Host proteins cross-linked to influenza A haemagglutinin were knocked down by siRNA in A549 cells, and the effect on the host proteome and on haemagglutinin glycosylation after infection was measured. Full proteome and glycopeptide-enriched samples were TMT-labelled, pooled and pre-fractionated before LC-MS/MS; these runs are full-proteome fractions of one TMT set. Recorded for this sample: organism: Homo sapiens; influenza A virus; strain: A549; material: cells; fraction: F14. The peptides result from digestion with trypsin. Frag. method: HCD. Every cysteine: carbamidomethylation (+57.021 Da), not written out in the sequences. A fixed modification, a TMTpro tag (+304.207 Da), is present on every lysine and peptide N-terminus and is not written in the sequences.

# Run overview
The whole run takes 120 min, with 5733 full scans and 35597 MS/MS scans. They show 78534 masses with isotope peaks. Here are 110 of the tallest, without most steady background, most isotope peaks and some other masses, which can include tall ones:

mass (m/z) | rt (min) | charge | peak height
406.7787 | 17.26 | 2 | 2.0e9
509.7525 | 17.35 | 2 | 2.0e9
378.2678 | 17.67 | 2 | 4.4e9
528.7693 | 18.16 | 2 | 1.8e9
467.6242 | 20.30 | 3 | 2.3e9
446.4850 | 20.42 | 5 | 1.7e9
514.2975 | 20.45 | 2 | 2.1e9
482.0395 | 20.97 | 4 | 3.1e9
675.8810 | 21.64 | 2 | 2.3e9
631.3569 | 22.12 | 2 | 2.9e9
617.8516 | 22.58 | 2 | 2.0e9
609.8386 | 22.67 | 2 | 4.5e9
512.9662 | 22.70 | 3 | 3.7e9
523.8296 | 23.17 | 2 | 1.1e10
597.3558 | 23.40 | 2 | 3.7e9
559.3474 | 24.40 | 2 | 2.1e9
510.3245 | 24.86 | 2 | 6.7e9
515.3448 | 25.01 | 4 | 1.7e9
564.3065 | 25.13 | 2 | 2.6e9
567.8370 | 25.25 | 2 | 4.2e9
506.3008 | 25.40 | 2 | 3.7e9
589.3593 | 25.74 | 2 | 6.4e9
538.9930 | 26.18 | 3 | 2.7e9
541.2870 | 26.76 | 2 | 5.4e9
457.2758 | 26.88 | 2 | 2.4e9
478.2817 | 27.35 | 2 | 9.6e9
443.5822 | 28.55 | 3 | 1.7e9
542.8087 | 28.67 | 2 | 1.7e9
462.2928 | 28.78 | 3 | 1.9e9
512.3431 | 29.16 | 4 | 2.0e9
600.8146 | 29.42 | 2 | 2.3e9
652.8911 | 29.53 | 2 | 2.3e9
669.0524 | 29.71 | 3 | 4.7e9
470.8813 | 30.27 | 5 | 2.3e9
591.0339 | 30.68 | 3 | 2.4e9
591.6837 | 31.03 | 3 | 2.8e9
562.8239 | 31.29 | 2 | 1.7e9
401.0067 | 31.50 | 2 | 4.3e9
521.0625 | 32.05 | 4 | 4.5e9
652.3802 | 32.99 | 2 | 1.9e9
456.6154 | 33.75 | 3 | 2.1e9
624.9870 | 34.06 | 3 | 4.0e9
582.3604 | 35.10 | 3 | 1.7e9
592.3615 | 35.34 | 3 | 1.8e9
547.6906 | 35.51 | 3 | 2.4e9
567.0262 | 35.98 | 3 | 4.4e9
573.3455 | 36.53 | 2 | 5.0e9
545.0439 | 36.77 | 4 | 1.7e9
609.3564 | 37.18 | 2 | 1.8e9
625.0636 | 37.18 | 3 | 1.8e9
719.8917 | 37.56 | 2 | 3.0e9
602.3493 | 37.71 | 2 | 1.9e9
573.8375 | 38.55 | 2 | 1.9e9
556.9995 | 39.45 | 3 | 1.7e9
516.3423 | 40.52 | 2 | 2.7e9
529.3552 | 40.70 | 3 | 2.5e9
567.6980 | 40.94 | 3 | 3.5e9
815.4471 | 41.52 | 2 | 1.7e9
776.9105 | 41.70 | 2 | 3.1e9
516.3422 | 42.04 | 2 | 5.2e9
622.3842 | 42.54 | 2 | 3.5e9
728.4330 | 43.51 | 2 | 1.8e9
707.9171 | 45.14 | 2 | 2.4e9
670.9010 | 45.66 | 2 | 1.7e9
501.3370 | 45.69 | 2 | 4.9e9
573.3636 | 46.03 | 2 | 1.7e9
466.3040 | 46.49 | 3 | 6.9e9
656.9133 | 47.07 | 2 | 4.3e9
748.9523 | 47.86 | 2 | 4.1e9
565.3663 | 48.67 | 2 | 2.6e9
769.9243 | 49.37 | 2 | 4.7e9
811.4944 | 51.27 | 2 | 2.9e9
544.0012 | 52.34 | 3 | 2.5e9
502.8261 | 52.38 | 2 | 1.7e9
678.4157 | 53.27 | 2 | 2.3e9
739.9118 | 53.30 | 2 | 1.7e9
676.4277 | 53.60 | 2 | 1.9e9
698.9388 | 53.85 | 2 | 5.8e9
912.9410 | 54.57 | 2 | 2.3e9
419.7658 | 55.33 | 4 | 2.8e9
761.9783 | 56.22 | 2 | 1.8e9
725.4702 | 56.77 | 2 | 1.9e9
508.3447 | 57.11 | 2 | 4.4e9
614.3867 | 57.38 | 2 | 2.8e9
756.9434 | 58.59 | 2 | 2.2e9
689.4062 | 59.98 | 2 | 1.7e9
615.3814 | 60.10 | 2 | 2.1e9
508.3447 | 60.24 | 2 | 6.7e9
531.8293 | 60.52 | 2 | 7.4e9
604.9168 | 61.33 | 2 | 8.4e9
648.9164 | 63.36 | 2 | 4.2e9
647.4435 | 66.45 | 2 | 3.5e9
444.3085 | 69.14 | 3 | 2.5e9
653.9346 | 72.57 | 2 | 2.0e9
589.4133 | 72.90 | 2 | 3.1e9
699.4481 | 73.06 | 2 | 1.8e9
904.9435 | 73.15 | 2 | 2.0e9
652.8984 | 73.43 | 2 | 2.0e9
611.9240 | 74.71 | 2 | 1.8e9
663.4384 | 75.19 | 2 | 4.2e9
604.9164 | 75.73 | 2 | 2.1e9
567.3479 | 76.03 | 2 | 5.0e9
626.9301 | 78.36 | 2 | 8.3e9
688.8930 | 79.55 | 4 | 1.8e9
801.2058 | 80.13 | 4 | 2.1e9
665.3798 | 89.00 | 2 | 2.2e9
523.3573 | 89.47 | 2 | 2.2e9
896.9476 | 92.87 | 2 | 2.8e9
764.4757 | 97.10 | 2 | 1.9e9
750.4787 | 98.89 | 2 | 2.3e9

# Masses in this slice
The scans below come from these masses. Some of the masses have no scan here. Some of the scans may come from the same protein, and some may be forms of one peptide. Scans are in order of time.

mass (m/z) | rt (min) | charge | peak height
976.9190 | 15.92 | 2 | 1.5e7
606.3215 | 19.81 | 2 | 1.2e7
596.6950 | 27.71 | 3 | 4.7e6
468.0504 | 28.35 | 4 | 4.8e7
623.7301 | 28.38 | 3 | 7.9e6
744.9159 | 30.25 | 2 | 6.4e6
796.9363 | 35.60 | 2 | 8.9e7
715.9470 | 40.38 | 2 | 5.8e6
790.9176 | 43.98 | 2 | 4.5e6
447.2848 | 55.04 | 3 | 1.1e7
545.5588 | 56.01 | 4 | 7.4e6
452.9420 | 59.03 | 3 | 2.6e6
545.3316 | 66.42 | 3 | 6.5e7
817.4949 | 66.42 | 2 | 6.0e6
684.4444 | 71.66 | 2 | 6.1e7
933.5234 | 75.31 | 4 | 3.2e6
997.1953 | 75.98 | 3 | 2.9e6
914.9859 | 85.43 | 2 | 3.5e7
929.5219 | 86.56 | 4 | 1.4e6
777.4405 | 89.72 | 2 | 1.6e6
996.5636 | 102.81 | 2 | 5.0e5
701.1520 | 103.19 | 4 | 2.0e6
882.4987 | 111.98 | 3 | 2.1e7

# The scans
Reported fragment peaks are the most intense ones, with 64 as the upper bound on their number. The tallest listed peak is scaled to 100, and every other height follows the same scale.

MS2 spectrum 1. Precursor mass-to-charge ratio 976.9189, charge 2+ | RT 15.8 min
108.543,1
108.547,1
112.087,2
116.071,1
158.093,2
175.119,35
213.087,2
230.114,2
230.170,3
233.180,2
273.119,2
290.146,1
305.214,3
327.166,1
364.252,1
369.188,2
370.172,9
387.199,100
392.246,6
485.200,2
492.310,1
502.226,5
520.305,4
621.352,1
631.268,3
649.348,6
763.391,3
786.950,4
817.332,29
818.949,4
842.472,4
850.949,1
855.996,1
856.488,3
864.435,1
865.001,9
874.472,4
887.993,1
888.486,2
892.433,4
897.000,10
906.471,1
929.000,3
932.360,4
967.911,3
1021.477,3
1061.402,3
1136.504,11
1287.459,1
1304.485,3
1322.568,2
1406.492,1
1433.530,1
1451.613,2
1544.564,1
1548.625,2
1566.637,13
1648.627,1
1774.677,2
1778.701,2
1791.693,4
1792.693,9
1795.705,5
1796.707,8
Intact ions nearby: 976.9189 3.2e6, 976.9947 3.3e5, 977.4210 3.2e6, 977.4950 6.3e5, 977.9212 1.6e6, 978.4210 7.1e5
Peptide call: SQENEEDGEEDPDR (0.99)
From: Presenilin-2 (PSEN2, P49810)
Interpreted peaks:
387.199 y3
175.119 y1
817.332 y7
1566.637 b11
1136.504 b7
370.172 y3-NH3
392.246 b1
649.348 b3
502.226 y4
892.433 b5
520.305 b2
932.360 y8
1021.477 b6
763.391 b4
1304.485 y11
631.268 y5
305.214 whole tag
967.911 p-H2O++
1061.402 y9
213.087 int. DP
1322.568 b9
1778.701 b13
273.119 y2-NH3
1451.613 b10
485.200 y4-NH3
369.188 y3-H2O
112.087 immonium R-NH3
1548.625 b11-H2O
158.093 y1-NH3
621.352 a3
864.435 a5
364.252 a1
1433.530 y12
492.310 a2
1544.564 y13-NH3
290.146 y2
1287.459 y11-NH3

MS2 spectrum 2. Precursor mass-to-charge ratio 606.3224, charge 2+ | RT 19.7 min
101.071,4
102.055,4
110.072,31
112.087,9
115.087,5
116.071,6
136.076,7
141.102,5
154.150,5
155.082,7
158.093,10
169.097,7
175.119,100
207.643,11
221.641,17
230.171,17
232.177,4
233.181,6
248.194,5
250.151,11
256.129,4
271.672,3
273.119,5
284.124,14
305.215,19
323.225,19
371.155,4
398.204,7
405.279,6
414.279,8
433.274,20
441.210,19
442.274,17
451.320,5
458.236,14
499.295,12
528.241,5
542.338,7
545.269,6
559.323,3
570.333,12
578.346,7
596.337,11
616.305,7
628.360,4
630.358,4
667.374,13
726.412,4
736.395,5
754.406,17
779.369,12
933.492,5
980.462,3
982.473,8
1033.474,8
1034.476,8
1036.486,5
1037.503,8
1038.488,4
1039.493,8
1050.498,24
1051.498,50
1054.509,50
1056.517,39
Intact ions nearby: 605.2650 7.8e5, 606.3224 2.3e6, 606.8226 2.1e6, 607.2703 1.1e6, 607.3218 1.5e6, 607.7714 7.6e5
Peptide call: QYASPADR (0.99)
From: 18S rRNA aminocarboxypropyltransferase (TSR3, Q9UJK0)
Interpreted peaks:
175.119 y1
433.274 b1
441.210 y4-NH3
305.215 whole tag
754.406 b4
458.236 y4
284.124 int. PAD
667.374 b3
779.369 y7
596.337 b2
158.093 y1-NH3
112.087 immonium R-NH3
616.305 y6
136.076 immonium Y
405.279 a1
545.269 y5
736.395 b4-H2O
273.119 y2-NH3
528.241 y5-NH3
726.412 a4
256.129 int. ASP
101.071 immonium Q
371.155 int. SPAD

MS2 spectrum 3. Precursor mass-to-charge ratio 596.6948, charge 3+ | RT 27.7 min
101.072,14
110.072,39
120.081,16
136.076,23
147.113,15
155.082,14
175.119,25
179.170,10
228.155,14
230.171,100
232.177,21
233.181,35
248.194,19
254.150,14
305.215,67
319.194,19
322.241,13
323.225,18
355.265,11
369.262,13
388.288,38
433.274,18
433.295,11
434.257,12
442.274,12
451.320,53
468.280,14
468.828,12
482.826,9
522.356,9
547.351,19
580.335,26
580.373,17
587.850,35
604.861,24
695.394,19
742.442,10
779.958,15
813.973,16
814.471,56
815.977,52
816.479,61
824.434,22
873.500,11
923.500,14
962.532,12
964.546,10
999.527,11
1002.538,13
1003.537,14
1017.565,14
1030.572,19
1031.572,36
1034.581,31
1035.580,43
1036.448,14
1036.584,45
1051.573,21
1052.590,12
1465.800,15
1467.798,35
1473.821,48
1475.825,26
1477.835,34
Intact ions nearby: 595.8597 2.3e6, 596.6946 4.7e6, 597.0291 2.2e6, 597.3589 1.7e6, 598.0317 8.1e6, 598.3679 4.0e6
Peptide call: QKVEEDK (0.50); alternatively KNLEDEK (0.20)
More than one peptide fits the precursor and some of the fragments.
Interpreted peaks for the first candidate:
305.215 whole tag
451.320 y1
824.434 y4
547.351 b4++
695.394 y3
433.274 b1
923.500 y5
101.072 immonium Q
433.295 b2++
482.826 b3++

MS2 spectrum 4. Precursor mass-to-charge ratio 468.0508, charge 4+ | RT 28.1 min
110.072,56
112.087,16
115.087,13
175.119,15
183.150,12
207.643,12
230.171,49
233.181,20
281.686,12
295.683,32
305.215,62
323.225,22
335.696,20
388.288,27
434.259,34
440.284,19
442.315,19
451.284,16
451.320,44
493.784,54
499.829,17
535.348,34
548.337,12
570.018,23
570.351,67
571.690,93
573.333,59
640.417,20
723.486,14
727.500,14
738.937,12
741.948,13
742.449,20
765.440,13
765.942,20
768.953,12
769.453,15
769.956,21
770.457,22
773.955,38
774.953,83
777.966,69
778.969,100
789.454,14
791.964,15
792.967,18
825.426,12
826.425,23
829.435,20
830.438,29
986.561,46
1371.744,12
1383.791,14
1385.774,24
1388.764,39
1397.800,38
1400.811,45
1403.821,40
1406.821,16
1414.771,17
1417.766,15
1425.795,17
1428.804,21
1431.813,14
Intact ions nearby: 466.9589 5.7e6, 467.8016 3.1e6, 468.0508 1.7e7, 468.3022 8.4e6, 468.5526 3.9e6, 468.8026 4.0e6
Peptide call: ERPLADKK (0.99)
From: Transport and Golgi organization protein 1 homolog (MIA3, Q5JRA6)
Interpreted peaks:
305.215 whole tag
573.333 b2-NH3
493.784 b6++
986.561 b6
451.320 y1
434.259 b1
535.348 y4++
295.683 b2++
335.696 b3-NH3++
640.417 y6++
442.315 y2++
499.829 y3++
112.087 immonium R-NH3

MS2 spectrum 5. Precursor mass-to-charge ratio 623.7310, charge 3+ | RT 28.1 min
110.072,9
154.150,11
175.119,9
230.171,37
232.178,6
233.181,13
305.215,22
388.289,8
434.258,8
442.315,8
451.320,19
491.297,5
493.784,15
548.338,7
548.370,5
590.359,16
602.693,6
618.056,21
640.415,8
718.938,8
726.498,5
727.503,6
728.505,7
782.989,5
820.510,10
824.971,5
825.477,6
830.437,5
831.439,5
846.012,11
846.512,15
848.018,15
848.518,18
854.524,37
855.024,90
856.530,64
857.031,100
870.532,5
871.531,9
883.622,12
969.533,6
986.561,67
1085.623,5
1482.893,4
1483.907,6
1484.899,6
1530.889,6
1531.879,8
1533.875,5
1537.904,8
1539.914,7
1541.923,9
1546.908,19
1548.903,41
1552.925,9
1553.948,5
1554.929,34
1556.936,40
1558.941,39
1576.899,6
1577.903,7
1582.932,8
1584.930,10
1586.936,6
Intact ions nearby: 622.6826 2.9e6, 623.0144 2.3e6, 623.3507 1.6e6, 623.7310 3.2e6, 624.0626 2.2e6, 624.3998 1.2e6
Same neutral mass as scan 4, in a different charge state and at about the same time. Recurring here: scan 4's b1, b6, b6++, y1, y2++ and y6++.
Peptide call: ERPLADKK (0.95)
From: Transport and Golgi organization protein 1 homolog (MIA3, Q5JRA6)
Interpreted peaks:
986.561 b6
305.215 whole tag
618.056 p-NH3+++
451.320 y1
590.359 b2
493.784 b6++
883.622 y2
871.531 b5
434.258 b1
442.315 y2++
640.415 y6++
969.533 b6-NH3

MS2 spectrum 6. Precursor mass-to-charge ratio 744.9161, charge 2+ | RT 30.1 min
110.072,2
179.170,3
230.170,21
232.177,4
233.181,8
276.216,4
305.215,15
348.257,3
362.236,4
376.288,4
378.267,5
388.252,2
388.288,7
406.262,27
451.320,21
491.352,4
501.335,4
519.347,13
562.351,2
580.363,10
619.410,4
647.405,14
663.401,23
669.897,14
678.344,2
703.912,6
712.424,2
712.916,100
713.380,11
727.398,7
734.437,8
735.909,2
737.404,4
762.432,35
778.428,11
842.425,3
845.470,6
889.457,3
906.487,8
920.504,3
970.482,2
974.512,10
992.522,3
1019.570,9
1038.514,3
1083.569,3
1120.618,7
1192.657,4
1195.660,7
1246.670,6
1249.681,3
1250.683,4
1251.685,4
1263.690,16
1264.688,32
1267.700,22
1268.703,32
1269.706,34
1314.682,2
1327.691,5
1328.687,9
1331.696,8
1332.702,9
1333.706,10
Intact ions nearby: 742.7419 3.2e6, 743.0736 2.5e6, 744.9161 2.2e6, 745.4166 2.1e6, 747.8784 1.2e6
Peptide call: TLQDM[Oxidation]EK (0.99)
From: Transport and Golgi organization protein 1 homolog (MIA3, Q5JRA6)
Interpreted peaks:
712.916 p-CH4SO++
762.432 b4
406.262 b1
663.401 y3-CH4SO
451.320 y1
305.215 whole tag
647.405 b3
519.347 b2
778.428 y4-CH4SO
974.512 b6-CH4SO
580.363 y2
1019.570 y6-CH4SO
734.437 a4
906.487 y5-CH4SO
727.398 y3
845.470 b5-CH4SO
378.267 a1
491.352 a2
501.335 b2-H2O
619.410 a3
842.425 y4
1038.514 b6
1083.569 y6
562.351 y2-H2O
735.909 p-H2O++
970.482 y5

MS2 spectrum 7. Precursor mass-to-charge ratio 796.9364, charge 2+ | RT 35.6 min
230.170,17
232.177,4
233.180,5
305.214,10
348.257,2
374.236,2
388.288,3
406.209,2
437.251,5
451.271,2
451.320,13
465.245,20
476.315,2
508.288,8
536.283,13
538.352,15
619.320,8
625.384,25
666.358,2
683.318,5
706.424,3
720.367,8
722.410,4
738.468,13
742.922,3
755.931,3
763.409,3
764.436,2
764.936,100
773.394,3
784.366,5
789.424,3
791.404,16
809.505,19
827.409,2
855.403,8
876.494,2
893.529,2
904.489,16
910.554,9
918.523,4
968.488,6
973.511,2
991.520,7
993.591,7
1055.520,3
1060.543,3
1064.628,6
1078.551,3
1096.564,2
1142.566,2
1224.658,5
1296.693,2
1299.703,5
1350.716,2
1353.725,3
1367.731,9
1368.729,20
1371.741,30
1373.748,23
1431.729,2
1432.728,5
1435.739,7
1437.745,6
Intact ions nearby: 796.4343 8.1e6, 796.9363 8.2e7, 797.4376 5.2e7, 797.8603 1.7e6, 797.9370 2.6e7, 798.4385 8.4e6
Peptide call: CAM[Oxidation]TALSSK (0.99)
From: T-complex protein 1 subunit eta (CCT7, Q99832)
Interpreted peaks:
764.936 p-CH4SO++
625.384 y3
465.245 b1
809.505 y5
904.489 b6-CH4SO
791.404 b5-CH4SO
538.352 y2
536.283 b2
451.320 y1
738.468 y4
305.214 whole tag
910.554 y6
855.403 b5
508.288 a2
619.320 b3-CH4SO
720.367 b4-CH4SO
991.520 b7-CH4SO
993.591 y7-CH4SO
1064.628 y8-CH4SO
968.488 b6
683.318 b3
437.251 a1
784.366 b4
1055.520 b7
1078.551 b8-CH4SO
893.529 y6-NH3
827.409 a5

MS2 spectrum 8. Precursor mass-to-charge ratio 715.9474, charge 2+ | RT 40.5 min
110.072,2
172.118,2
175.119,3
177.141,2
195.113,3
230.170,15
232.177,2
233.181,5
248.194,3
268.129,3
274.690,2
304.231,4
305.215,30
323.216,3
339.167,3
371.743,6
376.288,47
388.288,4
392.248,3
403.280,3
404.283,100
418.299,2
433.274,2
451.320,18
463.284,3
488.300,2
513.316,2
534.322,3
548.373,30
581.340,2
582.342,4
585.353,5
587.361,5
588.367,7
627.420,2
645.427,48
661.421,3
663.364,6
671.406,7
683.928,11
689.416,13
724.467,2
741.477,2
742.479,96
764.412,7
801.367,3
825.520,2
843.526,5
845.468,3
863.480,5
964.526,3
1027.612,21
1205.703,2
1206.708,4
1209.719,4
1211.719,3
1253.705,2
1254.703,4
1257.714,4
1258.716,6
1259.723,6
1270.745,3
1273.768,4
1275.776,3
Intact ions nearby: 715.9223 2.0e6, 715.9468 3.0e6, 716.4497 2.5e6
Peptide call: VPSTPPPK (0.99)
From: Splicing factor, arginine/serine-rich 19 (SCAF1, Q9H7N4)
Interpreted peaks:
404.283 b1
742.479 y4
645.427 y3
376.288 a1
305.215 whole tag
548.373 y2
1027.612 y7
451.320 y1
689.416 b4
671.406 b4-H2O
588.367 b3
371.743 y4++
843.526 y5
195.113 int. PP
661.421 a4
825.520 y5-H2O
627.420 y3-H2O
724.467 y4-H2O

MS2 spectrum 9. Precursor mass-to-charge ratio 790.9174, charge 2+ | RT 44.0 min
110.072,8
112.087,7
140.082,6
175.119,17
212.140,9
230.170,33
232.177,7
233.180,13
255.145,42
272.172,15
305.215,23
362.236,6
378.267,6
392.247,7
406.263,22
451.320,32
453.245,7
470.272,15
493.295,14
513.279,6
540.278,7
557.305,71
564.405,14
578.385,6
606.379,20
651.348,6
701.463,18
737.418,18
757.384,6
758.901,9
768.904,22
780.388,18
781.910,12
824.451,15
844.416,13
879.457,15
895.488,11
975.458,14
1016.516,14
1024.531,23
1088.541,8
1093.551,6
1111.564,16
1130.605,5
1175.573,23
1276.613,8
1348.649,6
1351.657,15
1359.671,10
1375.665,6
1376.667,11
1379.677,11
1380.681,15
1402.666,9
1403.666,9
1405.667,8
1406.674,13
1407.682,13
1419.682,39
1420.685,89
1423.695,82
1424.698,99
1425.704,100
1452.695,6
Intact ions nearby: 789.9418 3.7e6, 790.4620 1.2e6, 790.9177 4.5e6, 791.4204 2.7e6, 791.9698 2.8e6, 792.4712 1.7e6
Peptide call: TSLMSAESPTPR (0.99)
From: Presenilin-2 (PSEN2, P49810)
Interpreted peaks:
557.305 y5
255.145 y2-NH3
1024.531 b7
1175.573 y11
305.215 whole tag
406.263 b1
606.379 b3
737.418 b4
175.119 y1
1111.564 b8
470.272 y4
824.451 b5
272.172 y2
493.295 b2
975.458 y9
844.416 y8
781.910 p-H2O++
895.488 b6
1088.541 y10
540.278 y5-NH3
453.245 y4-NH3
112.087 immonium R-NH3
757.384 y7
378.267 a1
1093.551 b8-H2O
578.385 a3

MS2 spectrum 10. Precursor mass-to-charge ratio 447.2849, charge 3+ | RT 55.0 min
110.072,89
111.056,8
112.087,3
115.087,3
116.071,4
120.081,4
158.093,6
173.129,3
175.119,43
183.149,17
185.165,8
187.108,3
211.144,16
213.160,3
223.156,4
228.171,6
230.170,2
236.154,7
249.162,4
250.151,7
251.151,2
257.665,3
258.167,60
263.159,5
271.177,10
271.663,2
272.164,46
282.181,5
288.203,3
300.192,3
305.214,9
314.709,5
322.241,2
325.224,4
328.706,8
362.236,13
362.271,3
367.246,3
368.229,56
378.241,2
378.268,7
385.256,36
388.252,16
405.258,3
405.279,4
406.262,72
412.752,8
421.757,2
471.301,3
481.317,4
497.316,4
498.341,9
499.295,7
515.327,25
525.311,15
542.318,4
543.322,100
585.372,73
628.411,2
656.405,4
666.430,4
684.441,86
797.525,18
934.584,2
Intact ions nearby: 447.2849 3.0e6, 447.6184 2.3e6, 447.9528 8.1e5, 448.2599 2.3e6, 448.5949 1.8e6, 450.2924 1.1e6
Peptide call: THIVSIPLR (0.99)
From: Actin filament-associated protein 1 (AFAP1, Q8N556)
Interpreted peaks:
543.322 b2
110.072 immonium H
684.441 y6
585.372 y5
406.262 b1
368.229 y3-NH3
272.164 b2++
175.119 y1
385.256 y3
515.327 a2
797.525 y7
183.149 int. IP-CO
211.144 int. IP
525.311 b2-H2O
271.177 y2-NH3
498.341 y4
305.214 whole tag
412.752 b5-H2O++
185.165 int. IV-CO
328.706 b3++
378.268 a1
158.093 y1-NH3
263.159 b2-H2O++
282.181 int. IVS-H2O
223.156 int. HI-CO
666.430 y6-H2O
656.405 b3
481.317 y4-NH3
112.087 immonium R-NH3
288.203 y2
300.192 int. IVS
213.160 int. IV
187.108 int. VS
367.246 y3-H2O
251.151 int. HI
421.757 b5++
378.241 b4++
934.584 y8
628.411 a3

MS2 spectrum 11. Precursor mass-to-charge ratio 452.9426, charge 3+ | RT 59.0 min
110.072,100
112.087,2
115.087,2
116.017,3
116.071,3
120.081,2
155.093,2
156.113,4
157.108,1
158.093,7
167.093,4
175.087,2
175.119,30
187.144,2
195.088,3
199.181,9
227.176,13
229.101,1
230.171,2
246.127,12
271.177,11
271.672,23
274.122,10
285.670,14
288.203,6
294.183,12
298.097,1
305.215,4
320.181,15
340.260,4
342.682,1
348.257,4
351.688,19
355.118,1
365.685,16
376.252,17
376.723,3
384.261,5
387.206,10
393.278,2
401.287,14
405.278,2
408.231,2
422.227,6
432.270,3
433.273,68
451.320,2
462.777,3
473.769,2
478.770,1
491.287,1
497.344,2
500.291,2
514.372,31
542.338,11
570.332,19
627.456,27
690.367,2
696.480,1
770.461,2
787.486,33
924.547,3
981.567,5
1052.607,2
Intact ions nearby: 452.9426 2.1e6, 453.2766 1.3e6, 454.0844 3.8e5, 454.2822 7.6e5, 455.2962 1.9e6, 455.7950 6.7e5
Peptide call: AGHCLLLLR (0.99)
From: Uncharacterized protein CXorf38 (CXorf38, Q8TB03)
Interpreted peaks:
110.072 immonium H
433.273 b2
787.486 y6
514.372 y4
175.119 y1
627.456 y5
570.332 b3
376.252 b1
365.685 b4++
401.287 y3
285.670 b3++
227.176 int. LL
246.127 int. CL-CO
542.338 a3
271.177 y2-NH3
387.206 int. CLL
274.122 int. CL
199.181 int. LL-CO
158.093 y1-NH3
422.227 b5++
288.203 y2
981.567 y8
384.261 y3-NH3
305.215 whole tag
167.093 int. GH-CO
340.260 int. LLL
348.257 a1
195.088 int. GH
462.777 y7++
924.547 y7
405.278 a2
112.087 immonium R-NH3
770.461 y6-NH3
497.344 y4-NH3
500.291 int. CLLL
298.097 int. HC
355.118 int. GHC
491.287 y8++
157.108 y1-H2O
478.770 b6++

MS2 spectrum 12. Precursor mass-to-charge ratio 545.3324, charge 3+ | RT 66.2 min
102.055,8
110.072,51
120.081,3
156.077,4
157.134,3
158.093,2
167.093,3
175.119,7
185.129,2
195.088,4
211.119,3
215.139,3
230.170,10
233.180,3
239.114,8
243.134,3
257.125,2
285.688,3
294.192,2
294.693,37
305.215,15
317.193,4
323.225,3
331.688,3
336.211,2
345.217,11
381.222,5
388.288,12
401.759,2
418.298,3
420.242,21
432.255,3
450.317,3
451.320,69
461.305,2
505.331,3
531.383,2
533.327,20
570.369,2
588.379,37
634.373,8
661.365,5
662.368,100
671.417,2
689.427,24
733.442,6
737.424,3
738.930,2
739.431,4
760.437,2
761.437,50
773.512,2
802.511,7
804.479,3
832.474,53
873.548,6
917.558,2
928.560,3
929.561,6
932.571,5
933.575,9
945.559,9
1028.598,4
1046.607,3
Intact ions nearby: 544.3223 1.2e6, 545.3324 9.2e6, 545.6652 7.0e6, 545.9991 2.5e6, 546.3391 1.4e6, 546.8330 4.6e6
Peptide call: DLEVALTHK (0.99)
From: Transport and Golgi organization protein 1 homolog (MIA3, Q5JRA6)
Interpreted peaks:
662.368 b3
451.320 y1
832.474 b5
110.072 immonium H
761.437 b4
588.379 y2
294.693 y2++
689.427 y3
420.242 b1
533.327 b2
305.215 whole tag
345.217 y3++
945.559 b6
239.114 int. TH
102.055 immonium E
634.373 a3
802.511 y4
733.442 a4
873.548 y5
1028.598 b7-H2O
1046.607 b7
804.479 a5
215.139 int. LT
243.134 int. LE
211.119 int. TH-CO
157.134 int. AL-CO
505.331 a2
570.369 y2-H2O
401.759 y4++
917.558 a6
671.417 y3-H2O
336.211 y3-H2O++
185.129 int. AL

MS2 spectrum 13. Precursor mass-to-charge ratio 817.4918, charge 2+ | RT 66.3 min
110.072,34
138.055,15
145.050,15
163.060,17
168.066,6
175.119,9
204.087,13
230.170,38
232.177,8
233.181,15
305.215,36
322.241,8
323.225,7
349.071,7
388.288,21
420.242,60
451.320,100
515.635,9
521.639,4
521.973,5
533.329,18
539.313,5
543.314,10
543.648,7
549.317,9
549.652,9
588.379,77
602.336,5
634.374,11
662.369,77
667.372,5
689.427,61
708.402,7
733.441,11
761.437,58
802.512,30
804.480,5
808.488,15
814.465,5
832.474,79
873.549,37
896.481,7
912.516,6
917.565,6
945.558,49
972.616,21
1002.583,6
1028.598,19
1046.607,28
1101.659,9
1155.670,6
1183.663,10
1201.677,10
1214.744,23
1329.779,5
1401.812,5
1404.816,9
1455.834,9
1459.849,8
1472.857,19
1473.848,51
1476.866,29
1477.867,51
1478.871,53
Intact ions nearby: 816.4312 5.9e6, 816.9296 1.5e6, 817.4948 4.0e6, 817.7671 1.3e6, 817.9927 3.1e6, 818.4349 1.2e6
The same neutral mass as scan 12, in a different charge state and at about the same time. The peaks in common include that scan's b5, b6, b7, y1, y2, y3, y4 and y5.
Peptide call: DLEVALTHK (0.99)
From: Transport and Golgi organization protein 1 homolog (MIA3, Q5JRA6)
Interpreted peaks:
451.320 y1
832.474 b5
662.369 b3
588.379 y2
689.427 y3
420.242 b1
761.437 b4
945.558 b6
873.549 y5
305.215 whole tag
110.072 immonium H
802.512 y4
1046.607 b7
1214.744 y8
972.616 y6
1028.598 b7-H2O
533.329 b2
808.488 p-H2O++
634.374 a3
733.441 a4
1183.663 b8
1101.659 y7
917.565 a6
1155.670 a8
804.480 a5
814.465 b5-H2O

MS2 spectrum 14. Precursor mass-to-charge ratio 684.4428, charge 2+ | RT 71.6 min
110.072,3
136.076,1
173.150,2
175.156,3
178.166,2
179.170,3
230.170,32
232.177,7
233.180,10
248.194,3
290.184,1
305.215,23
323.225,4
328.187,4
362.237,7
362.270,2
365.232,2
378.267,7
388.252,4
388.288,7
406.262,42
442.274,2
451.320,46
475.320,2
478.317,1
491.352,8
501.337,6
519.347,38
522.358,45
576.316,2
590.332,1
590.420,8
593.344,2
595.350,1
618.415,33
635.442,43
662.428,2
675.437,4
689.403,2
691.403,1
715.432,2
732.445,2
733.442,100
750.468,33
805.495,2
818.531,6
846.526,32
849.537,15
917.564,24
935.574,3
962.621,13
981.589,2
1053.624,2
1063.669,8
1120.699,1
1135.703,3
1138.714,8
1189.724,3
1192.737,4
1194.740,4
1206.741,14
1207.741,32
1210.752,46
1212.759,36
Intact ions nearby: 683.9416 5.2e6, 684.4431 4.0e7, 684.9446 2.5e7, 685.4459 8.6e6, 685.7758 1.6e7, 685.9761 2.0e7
Peptide call: TLVDIAK (0.85); alternatively TLVDLAK (0.15)
The I/L forms fit the peaks equally well.
From: T-complex protein 1 subunit eta (CCT7, Q99832) (or a close relative)
Interpreted peaks for the first candidate:
733.442 b4
451.320 y1
522.358 y2
635.442 y3
406.262 b1
519.347 b2
750.468 y4
618.415 b3
846.526 b5
917.564 b6
305.215 whole tag
849.537 y5
962.621 y6
590.420 a3
491.352 a2
378.267 a1
818.531 a5
501.337 b2-H2O
675.437 p-H2O++
328.187 int. LVD
715.432 b4-H2O

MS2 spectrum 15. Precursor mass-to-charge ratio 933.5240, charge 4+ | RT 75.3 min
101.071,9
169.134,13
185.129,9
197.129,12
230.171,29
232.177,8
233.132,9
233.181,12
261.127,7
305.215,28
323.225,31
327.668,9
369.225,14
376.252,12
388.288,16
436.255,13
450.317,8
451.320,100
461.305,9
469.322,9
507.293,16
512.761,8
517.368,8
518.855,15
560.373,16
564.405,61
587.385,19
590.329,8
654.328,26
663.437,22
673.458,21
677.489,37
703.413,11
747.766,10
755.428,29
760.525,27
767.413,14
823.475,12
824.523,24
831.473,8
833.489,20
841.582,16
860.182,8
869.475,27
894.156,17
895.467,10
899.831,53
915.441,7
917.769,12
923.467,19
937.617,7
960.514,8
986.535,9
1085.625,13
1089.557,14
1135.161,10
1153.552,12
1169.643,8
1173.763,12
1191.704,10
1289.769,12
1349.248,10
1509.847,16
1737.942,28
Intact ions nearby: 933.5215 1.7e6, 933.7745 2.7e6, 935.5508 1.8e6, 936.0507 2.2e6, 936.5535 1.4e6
Peptide call: MAM[Oxidation]LQEEPVIVKPMPGKPNTQNPPR (0.99)
From: Transport and Golgi organization protein 1 homolog (MIA3, Q5JRA6)
Interpreted peaks:
755.428 y11++
305.215 whole tag
1737.942 y13
869.475 y13++
654.328 b3
923.467 y8
587.385 int. PGK
841.582 int. PVIVK
1509.847 y11
507.293 b2
767.413 b4
1089.557 b7-CH4SO
369.225 y3
436.255 b1
1085.625 y14++
1289.769 y18++
1153.552 b7
703.413 b4-CH4SO
895.467 b5
1135.161 y15++
1191.704 y16++
101.071 immonium Q
590.329 b3-CH4SO
960.514 b6-CH4SO
860.182 y18+++
831.473 b5-CH4SO

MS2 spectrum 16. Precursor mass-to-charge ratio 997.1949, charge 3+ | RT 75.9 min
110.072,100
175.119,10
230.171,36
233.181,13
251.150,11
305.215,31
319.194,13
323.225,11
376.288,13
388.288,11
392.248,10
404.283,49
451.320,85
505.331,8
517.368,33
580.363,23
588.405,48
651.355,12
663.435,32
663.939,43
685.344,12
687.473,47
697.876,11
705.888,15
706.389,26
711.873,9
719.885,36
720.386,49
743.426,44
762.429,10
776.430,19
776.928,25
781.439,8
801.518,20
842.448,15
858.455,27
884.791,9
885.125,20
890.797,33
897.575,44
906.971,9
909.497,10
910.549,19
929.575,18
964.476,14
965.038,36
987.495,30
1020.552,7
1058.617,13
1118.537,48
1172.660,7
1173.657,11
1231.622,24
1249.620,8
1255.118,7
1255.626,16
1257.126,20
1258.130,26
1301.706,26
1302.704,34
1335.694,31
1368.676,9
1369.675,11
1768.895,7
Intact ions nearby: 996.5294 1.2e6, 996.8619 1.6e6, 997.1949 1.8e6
Peptide call: none found

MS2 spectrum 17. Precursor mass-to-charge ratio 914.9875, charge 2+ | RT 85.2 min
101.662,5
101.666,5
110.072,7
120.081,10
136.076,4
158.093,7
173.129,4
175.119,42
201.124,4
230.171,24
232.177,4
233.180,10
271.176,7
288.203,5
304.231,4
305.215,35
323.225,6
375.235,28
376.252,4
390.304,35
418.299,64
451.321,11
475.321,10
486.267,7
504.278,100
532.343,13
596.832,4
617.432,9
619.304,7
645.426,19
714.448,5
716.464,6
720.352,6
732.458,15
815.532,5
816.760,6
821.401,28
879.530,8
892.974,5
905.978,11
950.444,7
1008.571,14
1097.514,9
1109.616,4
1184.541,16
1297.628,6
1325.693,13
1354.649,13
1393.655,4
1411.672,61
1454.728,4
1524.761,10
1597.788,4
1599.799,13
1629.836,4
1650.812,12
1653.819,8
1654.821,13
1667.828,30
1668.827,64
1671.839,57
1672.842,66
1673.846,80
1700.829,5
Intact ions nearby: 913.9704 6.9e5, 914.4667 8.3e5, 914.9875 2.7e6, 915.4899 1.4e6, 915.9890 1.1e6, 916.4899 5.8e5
Peptide call: IGGLSFETTDESLR (0.99)
From: Heterogeneous nuclear ribonucleoprotein A1 (HNRNPA1, P09651) (or a close relative)
Interpreted peaks:
504.278 y4
418.299 b1
1411.672 y13
175.119 y1
390.304 a1
305.215 whole tag
821.401 y7
375.235 y3
645.426 b4
1184.541 y10
732.458 b5
1008.571 b7
532.343 b3
1325.693 b10
1354.649 y12
905.978 p-H2O++
475.321 b2
120.081 immonium F
1097.514 y9
617.432 a4
879.530 b6
158.093 y1-NH3
619.304 y5
271.176 y2-NH3
950.444 y8
486.267 y4-H2O
1297.628 y11
720.352 y6
714.448 b5-H2O
288.203 y2
173.129 int. LS-CO
1454.728 b11
201.124 int. LS
1393.655 y13-H2O
1109.616 b8

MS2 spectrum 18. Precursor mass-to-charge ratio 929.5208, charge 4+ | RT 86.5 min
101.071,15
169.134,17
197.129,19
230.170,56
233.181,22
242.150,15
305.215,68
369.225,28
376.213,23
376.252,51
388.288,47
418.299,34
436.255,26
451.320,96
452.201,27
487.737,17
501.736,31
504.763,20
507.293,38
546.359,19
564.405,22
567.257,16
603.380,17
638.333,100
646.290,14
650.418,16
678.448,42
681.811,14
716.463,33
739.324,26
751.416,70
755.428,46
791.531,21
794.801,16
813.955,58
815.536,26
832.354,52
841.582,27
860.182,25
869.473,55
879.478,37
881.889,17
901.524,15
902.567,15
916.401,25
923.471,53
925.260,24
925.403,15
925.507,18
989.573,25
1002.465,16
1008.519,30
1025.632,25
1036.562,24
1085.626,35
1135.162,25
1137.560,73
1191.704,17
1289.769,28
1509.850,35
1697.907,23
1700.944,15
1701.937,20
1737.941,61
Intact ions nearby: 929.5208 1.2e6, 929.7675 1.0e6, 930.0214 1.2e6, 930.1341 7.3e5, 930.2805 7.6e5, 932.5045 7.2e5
Against scan 15, this peptide measures about 16.01 Da lighter. The peaks in common include scan 15's y11++, y13, y13++, y14++, y15++, y16++, y18++ and y18+++. Moved by the same mass: that scan's b4 to 751.416, b7 to 1137.560.
Peptide call: MAMLQEEPVIVKPMPGKPNTQNPPR (0.99)
From: Transport and Golgi organization protein 1 homolog (MIA3, Q5JRA6)
Interpreted peaks:
638.333 b3
1137.560 b7
751.416 b4
305.215 whole tag
1737.941 y13
869.473 y13++
923.471 y8
755.428 y11++
507.293 b2
879.478 b5
1085.626 y14++
1509.850 y11
1008.519 b6
1289.769 y18++
369.225 y3
841.582 int. PVIVK
436.255 b1
1135.162 y15++
860.182 y18+++
989.573 b12++
925.260 p-NH3++++
197.129 int. PV
925.507 p-NH3++++ isotope
1191.704 y16++
169.134 int. PV-CO
794.801 y16+++
242.150 int. LQ
101.071 immonium Q

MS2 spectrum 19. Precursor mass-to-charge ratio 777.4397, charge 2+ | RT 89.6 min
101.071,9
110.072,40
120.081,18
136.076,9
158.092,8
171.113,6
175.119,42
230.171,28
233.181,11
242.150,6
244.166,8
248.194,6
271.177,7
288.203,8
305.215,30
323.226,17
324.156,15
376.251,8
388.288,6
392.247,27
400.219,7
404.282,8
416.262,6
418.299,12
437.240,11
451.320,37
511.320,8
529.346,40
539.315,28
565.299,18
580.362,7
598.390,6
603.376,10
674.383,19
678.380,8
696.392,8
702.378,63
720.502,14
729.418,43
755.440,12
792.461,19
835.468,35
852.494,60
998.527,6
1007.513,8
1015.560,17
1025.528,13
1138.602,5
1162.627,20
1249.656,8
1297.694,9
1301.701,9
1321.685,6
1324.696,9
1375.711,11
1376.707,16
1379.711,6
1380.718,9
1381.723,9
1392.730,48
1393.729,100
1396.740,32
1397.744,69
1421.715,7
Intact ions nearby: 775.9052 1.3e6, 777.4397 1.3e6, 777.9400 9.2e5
Peptide call: SFYPPELQLR (0.99)
From: IgG receptor FcRn large subunit p51 (FCGRT, P55899)
Interpreted peaks:
702.378 b3
852.494 y7
175.119 y1
529.346 y4
835.468 y7-NH3
305.215 whole tag
539.315 b2
392.247 b1
1162.627 y9
674.383 a3
565.299 int. PPELQ
120.081 immonium F
1015.560 y8
324.156 int. PPE
1025.528 b6
755.440 y6
437.240 int. PPEL
136.076 immonium Y
101.071 immonium Q
678.380 int. PPELQL
288.203 y2
511.320 a2
1007.513 b6-H2O
158.092 y1-NH3
271.177 y2-NH3
998.527 y8-NH3
416.262 y3
1138.602 b7

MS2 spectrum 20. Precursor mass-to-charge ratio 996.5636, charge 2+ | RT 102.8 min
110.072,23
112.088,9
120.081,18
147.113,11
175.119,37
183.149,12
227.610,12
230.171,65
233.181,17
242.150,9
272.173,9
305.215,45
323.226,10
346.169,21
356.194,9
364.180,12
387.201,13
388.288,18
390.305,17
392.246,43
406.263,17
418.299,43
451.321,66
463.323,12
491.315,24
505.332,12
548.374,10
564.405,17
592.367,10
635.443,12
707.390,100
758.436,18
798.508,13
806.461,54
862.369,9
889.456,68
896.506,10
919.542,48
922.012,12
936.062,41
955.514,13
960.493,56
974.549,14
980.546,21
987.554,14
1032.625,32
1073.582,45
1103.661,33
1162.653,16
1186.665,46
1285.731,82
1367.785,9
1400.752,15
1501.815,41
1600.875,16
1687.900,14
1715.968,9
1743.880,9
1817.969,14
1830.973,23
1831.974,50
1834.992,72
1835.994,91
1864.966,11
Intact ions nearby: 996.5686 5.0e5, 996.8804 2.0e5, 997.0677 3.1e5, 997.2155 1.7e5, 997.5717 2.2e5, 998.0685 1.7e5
Peptide call: SVTDVIIAPLCTSVGR (0.99)
From: Caveolin-2 (CAV2, P51636)
Interpreted peaks:
707.390 b4
1285.731 y12
889.456 y8
960.493 y9
806.461 b5
919.542 b6
1186.665 y11
1073.582 y10
305.215 whole tag
392.246 b1
1501.815 y14
175.119 y1
1103.661 b8
1032.625 b7
491.315 b2
1600.875 y15
1400.752 y13
987.554 p-H2O++
463.323 a2
592.367 b3
112.088 immonium R-NH3

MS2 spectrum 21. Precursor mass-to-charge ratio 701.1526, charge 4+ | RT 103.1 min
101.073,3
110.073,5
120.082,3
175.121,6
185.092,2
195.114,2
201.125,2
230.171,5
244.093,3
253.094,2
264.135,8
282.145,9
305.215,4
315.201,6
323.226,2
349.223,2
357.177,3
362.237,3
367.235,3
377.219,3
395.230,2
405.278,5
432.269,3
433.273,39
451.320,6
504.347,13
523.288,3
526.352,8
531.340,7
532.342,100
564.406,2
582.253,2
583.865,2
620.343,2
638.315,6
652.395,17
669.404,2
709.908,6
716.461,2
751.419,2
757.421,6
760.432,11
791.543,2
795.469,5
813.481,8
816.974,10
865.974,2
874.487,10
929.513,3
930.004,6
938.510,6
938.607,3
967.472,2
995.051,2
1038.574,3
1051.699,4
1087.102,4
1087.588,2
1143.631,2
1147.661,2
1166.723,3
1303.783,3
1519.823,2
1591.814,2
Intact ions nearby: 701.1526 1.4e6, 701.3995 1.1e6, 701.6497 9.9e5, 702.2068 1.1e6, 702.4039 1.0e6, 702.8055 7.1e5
Peptide call: GAVPPSIQDLTDHDLFAIKR (0.99)
From: Splicing factor, arginine/serine-rich 19 (SCAF1, Q9H7N4)
Interpreted peaks:
532.342 b3
433.273 b2
652.395 y8++
504.347 a3
760.432 y10++
816.974 y11++
874.487 y12++
282.145 int. PPS
264.135 int. PPS-H2O
526.352 y6++
813.481 b6
938.510 y13++
709.908 y9++
175.121 y1
930.004 y13-NH3++
638.315 int. PPSIQD
757.421 y17+++
795.469 b6-H2O
405.278 a2
110.073 immonium H
1051.699 y6
1087.102 y16++
305.215 whole tag
523.288 int. PPSIQ
1038.574 y15++
1166.723 y7
244.093 int. QD
1303.783 y8
929.513 y13-H2O++
357.177 int. IQD
362.237 b1
101.073 immonium Q
120.082 immonium F
938.607 y5
583.865 y7++
791.543 y4
395.230 int. PPSI
185.092 int. PS
195.114 int. PP
253.094 int. DH
995.051 y14++
201.125 int. SI
865.974 y12-NH3++

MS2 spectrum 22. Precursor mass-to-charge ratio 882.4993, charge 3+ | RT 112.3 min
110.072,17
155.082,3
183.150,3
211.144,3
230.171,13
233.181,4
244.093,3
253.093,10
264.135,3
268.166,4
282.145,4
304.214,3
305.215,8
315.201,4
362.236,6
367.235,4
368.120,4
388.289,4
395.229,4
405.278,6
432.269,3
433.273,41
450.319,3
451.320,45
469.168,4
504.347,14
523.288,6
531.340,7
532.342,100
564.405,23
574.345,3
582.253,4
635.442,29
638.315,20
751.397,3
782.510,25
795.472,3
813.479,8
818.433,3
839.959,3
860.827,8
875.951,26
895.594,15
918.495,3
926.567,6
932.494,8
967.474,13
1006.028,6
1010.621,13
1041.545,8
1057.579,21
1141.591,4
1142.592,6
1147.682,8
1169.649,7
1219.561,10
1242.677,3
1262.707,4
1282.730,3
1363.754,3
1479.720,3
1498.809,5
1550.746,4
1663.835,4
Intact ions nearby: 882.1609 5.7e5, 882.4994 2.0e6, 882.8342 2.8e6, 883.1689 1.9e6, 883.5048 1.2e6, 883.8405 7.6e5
Relative to scan 21, the neutral mass is about 156.11 Da lighter. The peaks in common include scan 21's b1, b2, b3 and b6. Shifted by that mass: that scan's y4 to 635.442 (y3 here), y5 to 782.510 (y4 here), y6 to 895.594 (y5 here), y7 to 1010.621 (y6 here), y8 to 1147.682 (y7 here).
Peptide call: GAVPPSIQDLTDHDLFAIK (0.99)
From: Splicing factor, arginine/serine-rich 19 (SCAF1, Q9H7N4)
Interpreted peaks:
532.342 b3
451.320 y1
433.273 b2
635.442 y3
875.951 b14++
782.510 y4
564.405 y2
1057.579 y16++
638.315 int. PPSIQD
110.072 immonium H
895.594 y5
504.347 a3
1010.621 y6
253.093 int. DH
932.494 b15++
305.215 whole tag
813.479 b6
1041.545 b17++
1147.682 y7
1169.649 b9
926.567 b7
1006.028 b16++
362.236 b1
523.288 int. PPSIQ
405.278 a2
1498.809 b12
368.120 int. DHD
395.229 int. PPSI
469.168 int. TDHD
268.166 int. AVP
1262.707 y8
282.145 int. PPS
795.472 b6-H2O
264.135 int. PPS-H2O
1363.754 y9
244.093 int. QD
574.345 y7++
1282.730 b10
818.433 b13++

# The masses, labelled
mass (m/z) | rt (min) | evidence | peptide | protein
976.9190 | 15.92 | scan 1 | SQENEEDGEEDPDR | PSEN2
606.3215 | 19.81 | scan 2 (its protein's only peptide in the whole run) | QYASPADR | TSR3 (rests on one peptide)
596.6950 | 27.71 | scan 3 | QKVEEDK (uncertain) | -
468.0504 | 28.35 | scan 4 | ERPLADKK | MIA3
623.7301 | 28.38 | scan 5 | ERPLADKK | MIA3
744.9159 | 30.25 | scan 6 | TLQDM[Oxidation]EK | MIA3
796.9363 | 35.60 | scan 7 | CAM[Oxidation]TALSSK | CCT7
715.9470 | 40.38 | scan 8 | VPSTPPPK | SCAF1
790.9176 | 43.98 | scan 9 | TSLMSAESPTPR | PSEN2
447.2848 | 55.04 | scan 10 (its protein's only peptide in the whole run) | THIVSIPLR | AFAP1 (rests on one peptide)
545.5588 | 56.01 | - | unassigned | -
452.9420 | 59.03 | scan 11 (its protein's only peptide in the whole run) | AGHCLLLLR | CXorf38 (rests on one peptide)
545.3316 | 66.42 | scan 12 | DLEVALTHK | MIA3
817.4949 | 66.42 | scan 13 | DLEVALTHK | MIA3
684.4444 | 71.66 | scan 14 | TLVDIAK | CCT7 (or a close relative)
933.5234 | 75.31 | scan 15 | MAM[Oxidation]LQEEPVIVKPMPGKPNTQNPPR | MIA3
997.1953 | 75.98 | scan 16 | unassigned | -
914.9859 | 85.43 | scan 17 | IGGLSFETTDESLR | HNRNPA1 (or a close relative)
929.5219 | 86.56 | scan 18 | MAMLQEEPVIVKPMPGKPNTQNPPR | MIA3
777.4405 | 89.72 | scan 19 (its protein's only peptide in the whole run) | SFYPPELQLR | FCGRT (rests on one peptide)
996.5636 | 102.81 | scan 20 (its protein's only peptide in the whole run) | SVTDVIIAPLCTSVGR | CAV2 (rests on one peptide)
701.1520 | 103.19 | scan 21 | GAVPPSIQDLTDHDLFAIKR | SCAF1
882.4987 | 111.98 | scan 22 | GAVPPSIQDLTDHDLFAIK | SCAF1

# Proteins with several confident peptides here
- Scans 1 and 9: 2 peptides of Presenilin-2 (PSEN2, P49810). These scans cover residues 18-29 and 49-62 of its 448 residues.
- Scans 4, 5, 6, 12, 13, 15 and 18: 4 peptides of Transport and Golgi organization protein 1 homolog (MIA3, Q5JRA6). These scans cover residues 161-167, 813-820, 1390-1398 and 1633-1657 of its 1907 residues.
- Scans 7 and 14: 2 peptides of T-complex protein 1 subunit eta (CCT7, Q99832). These scans cover residues 78-84 and 158-166 of its 543 residues. 1 of the peptides could also come from a close relative.
- Scans 8, 21 and 22: 3 peptides of Splicing factor, arginine/serine-rich 19 (SCAF1, Q9H7N4). These scans cover residues 684-703 and 973-980 of its 1312 residues.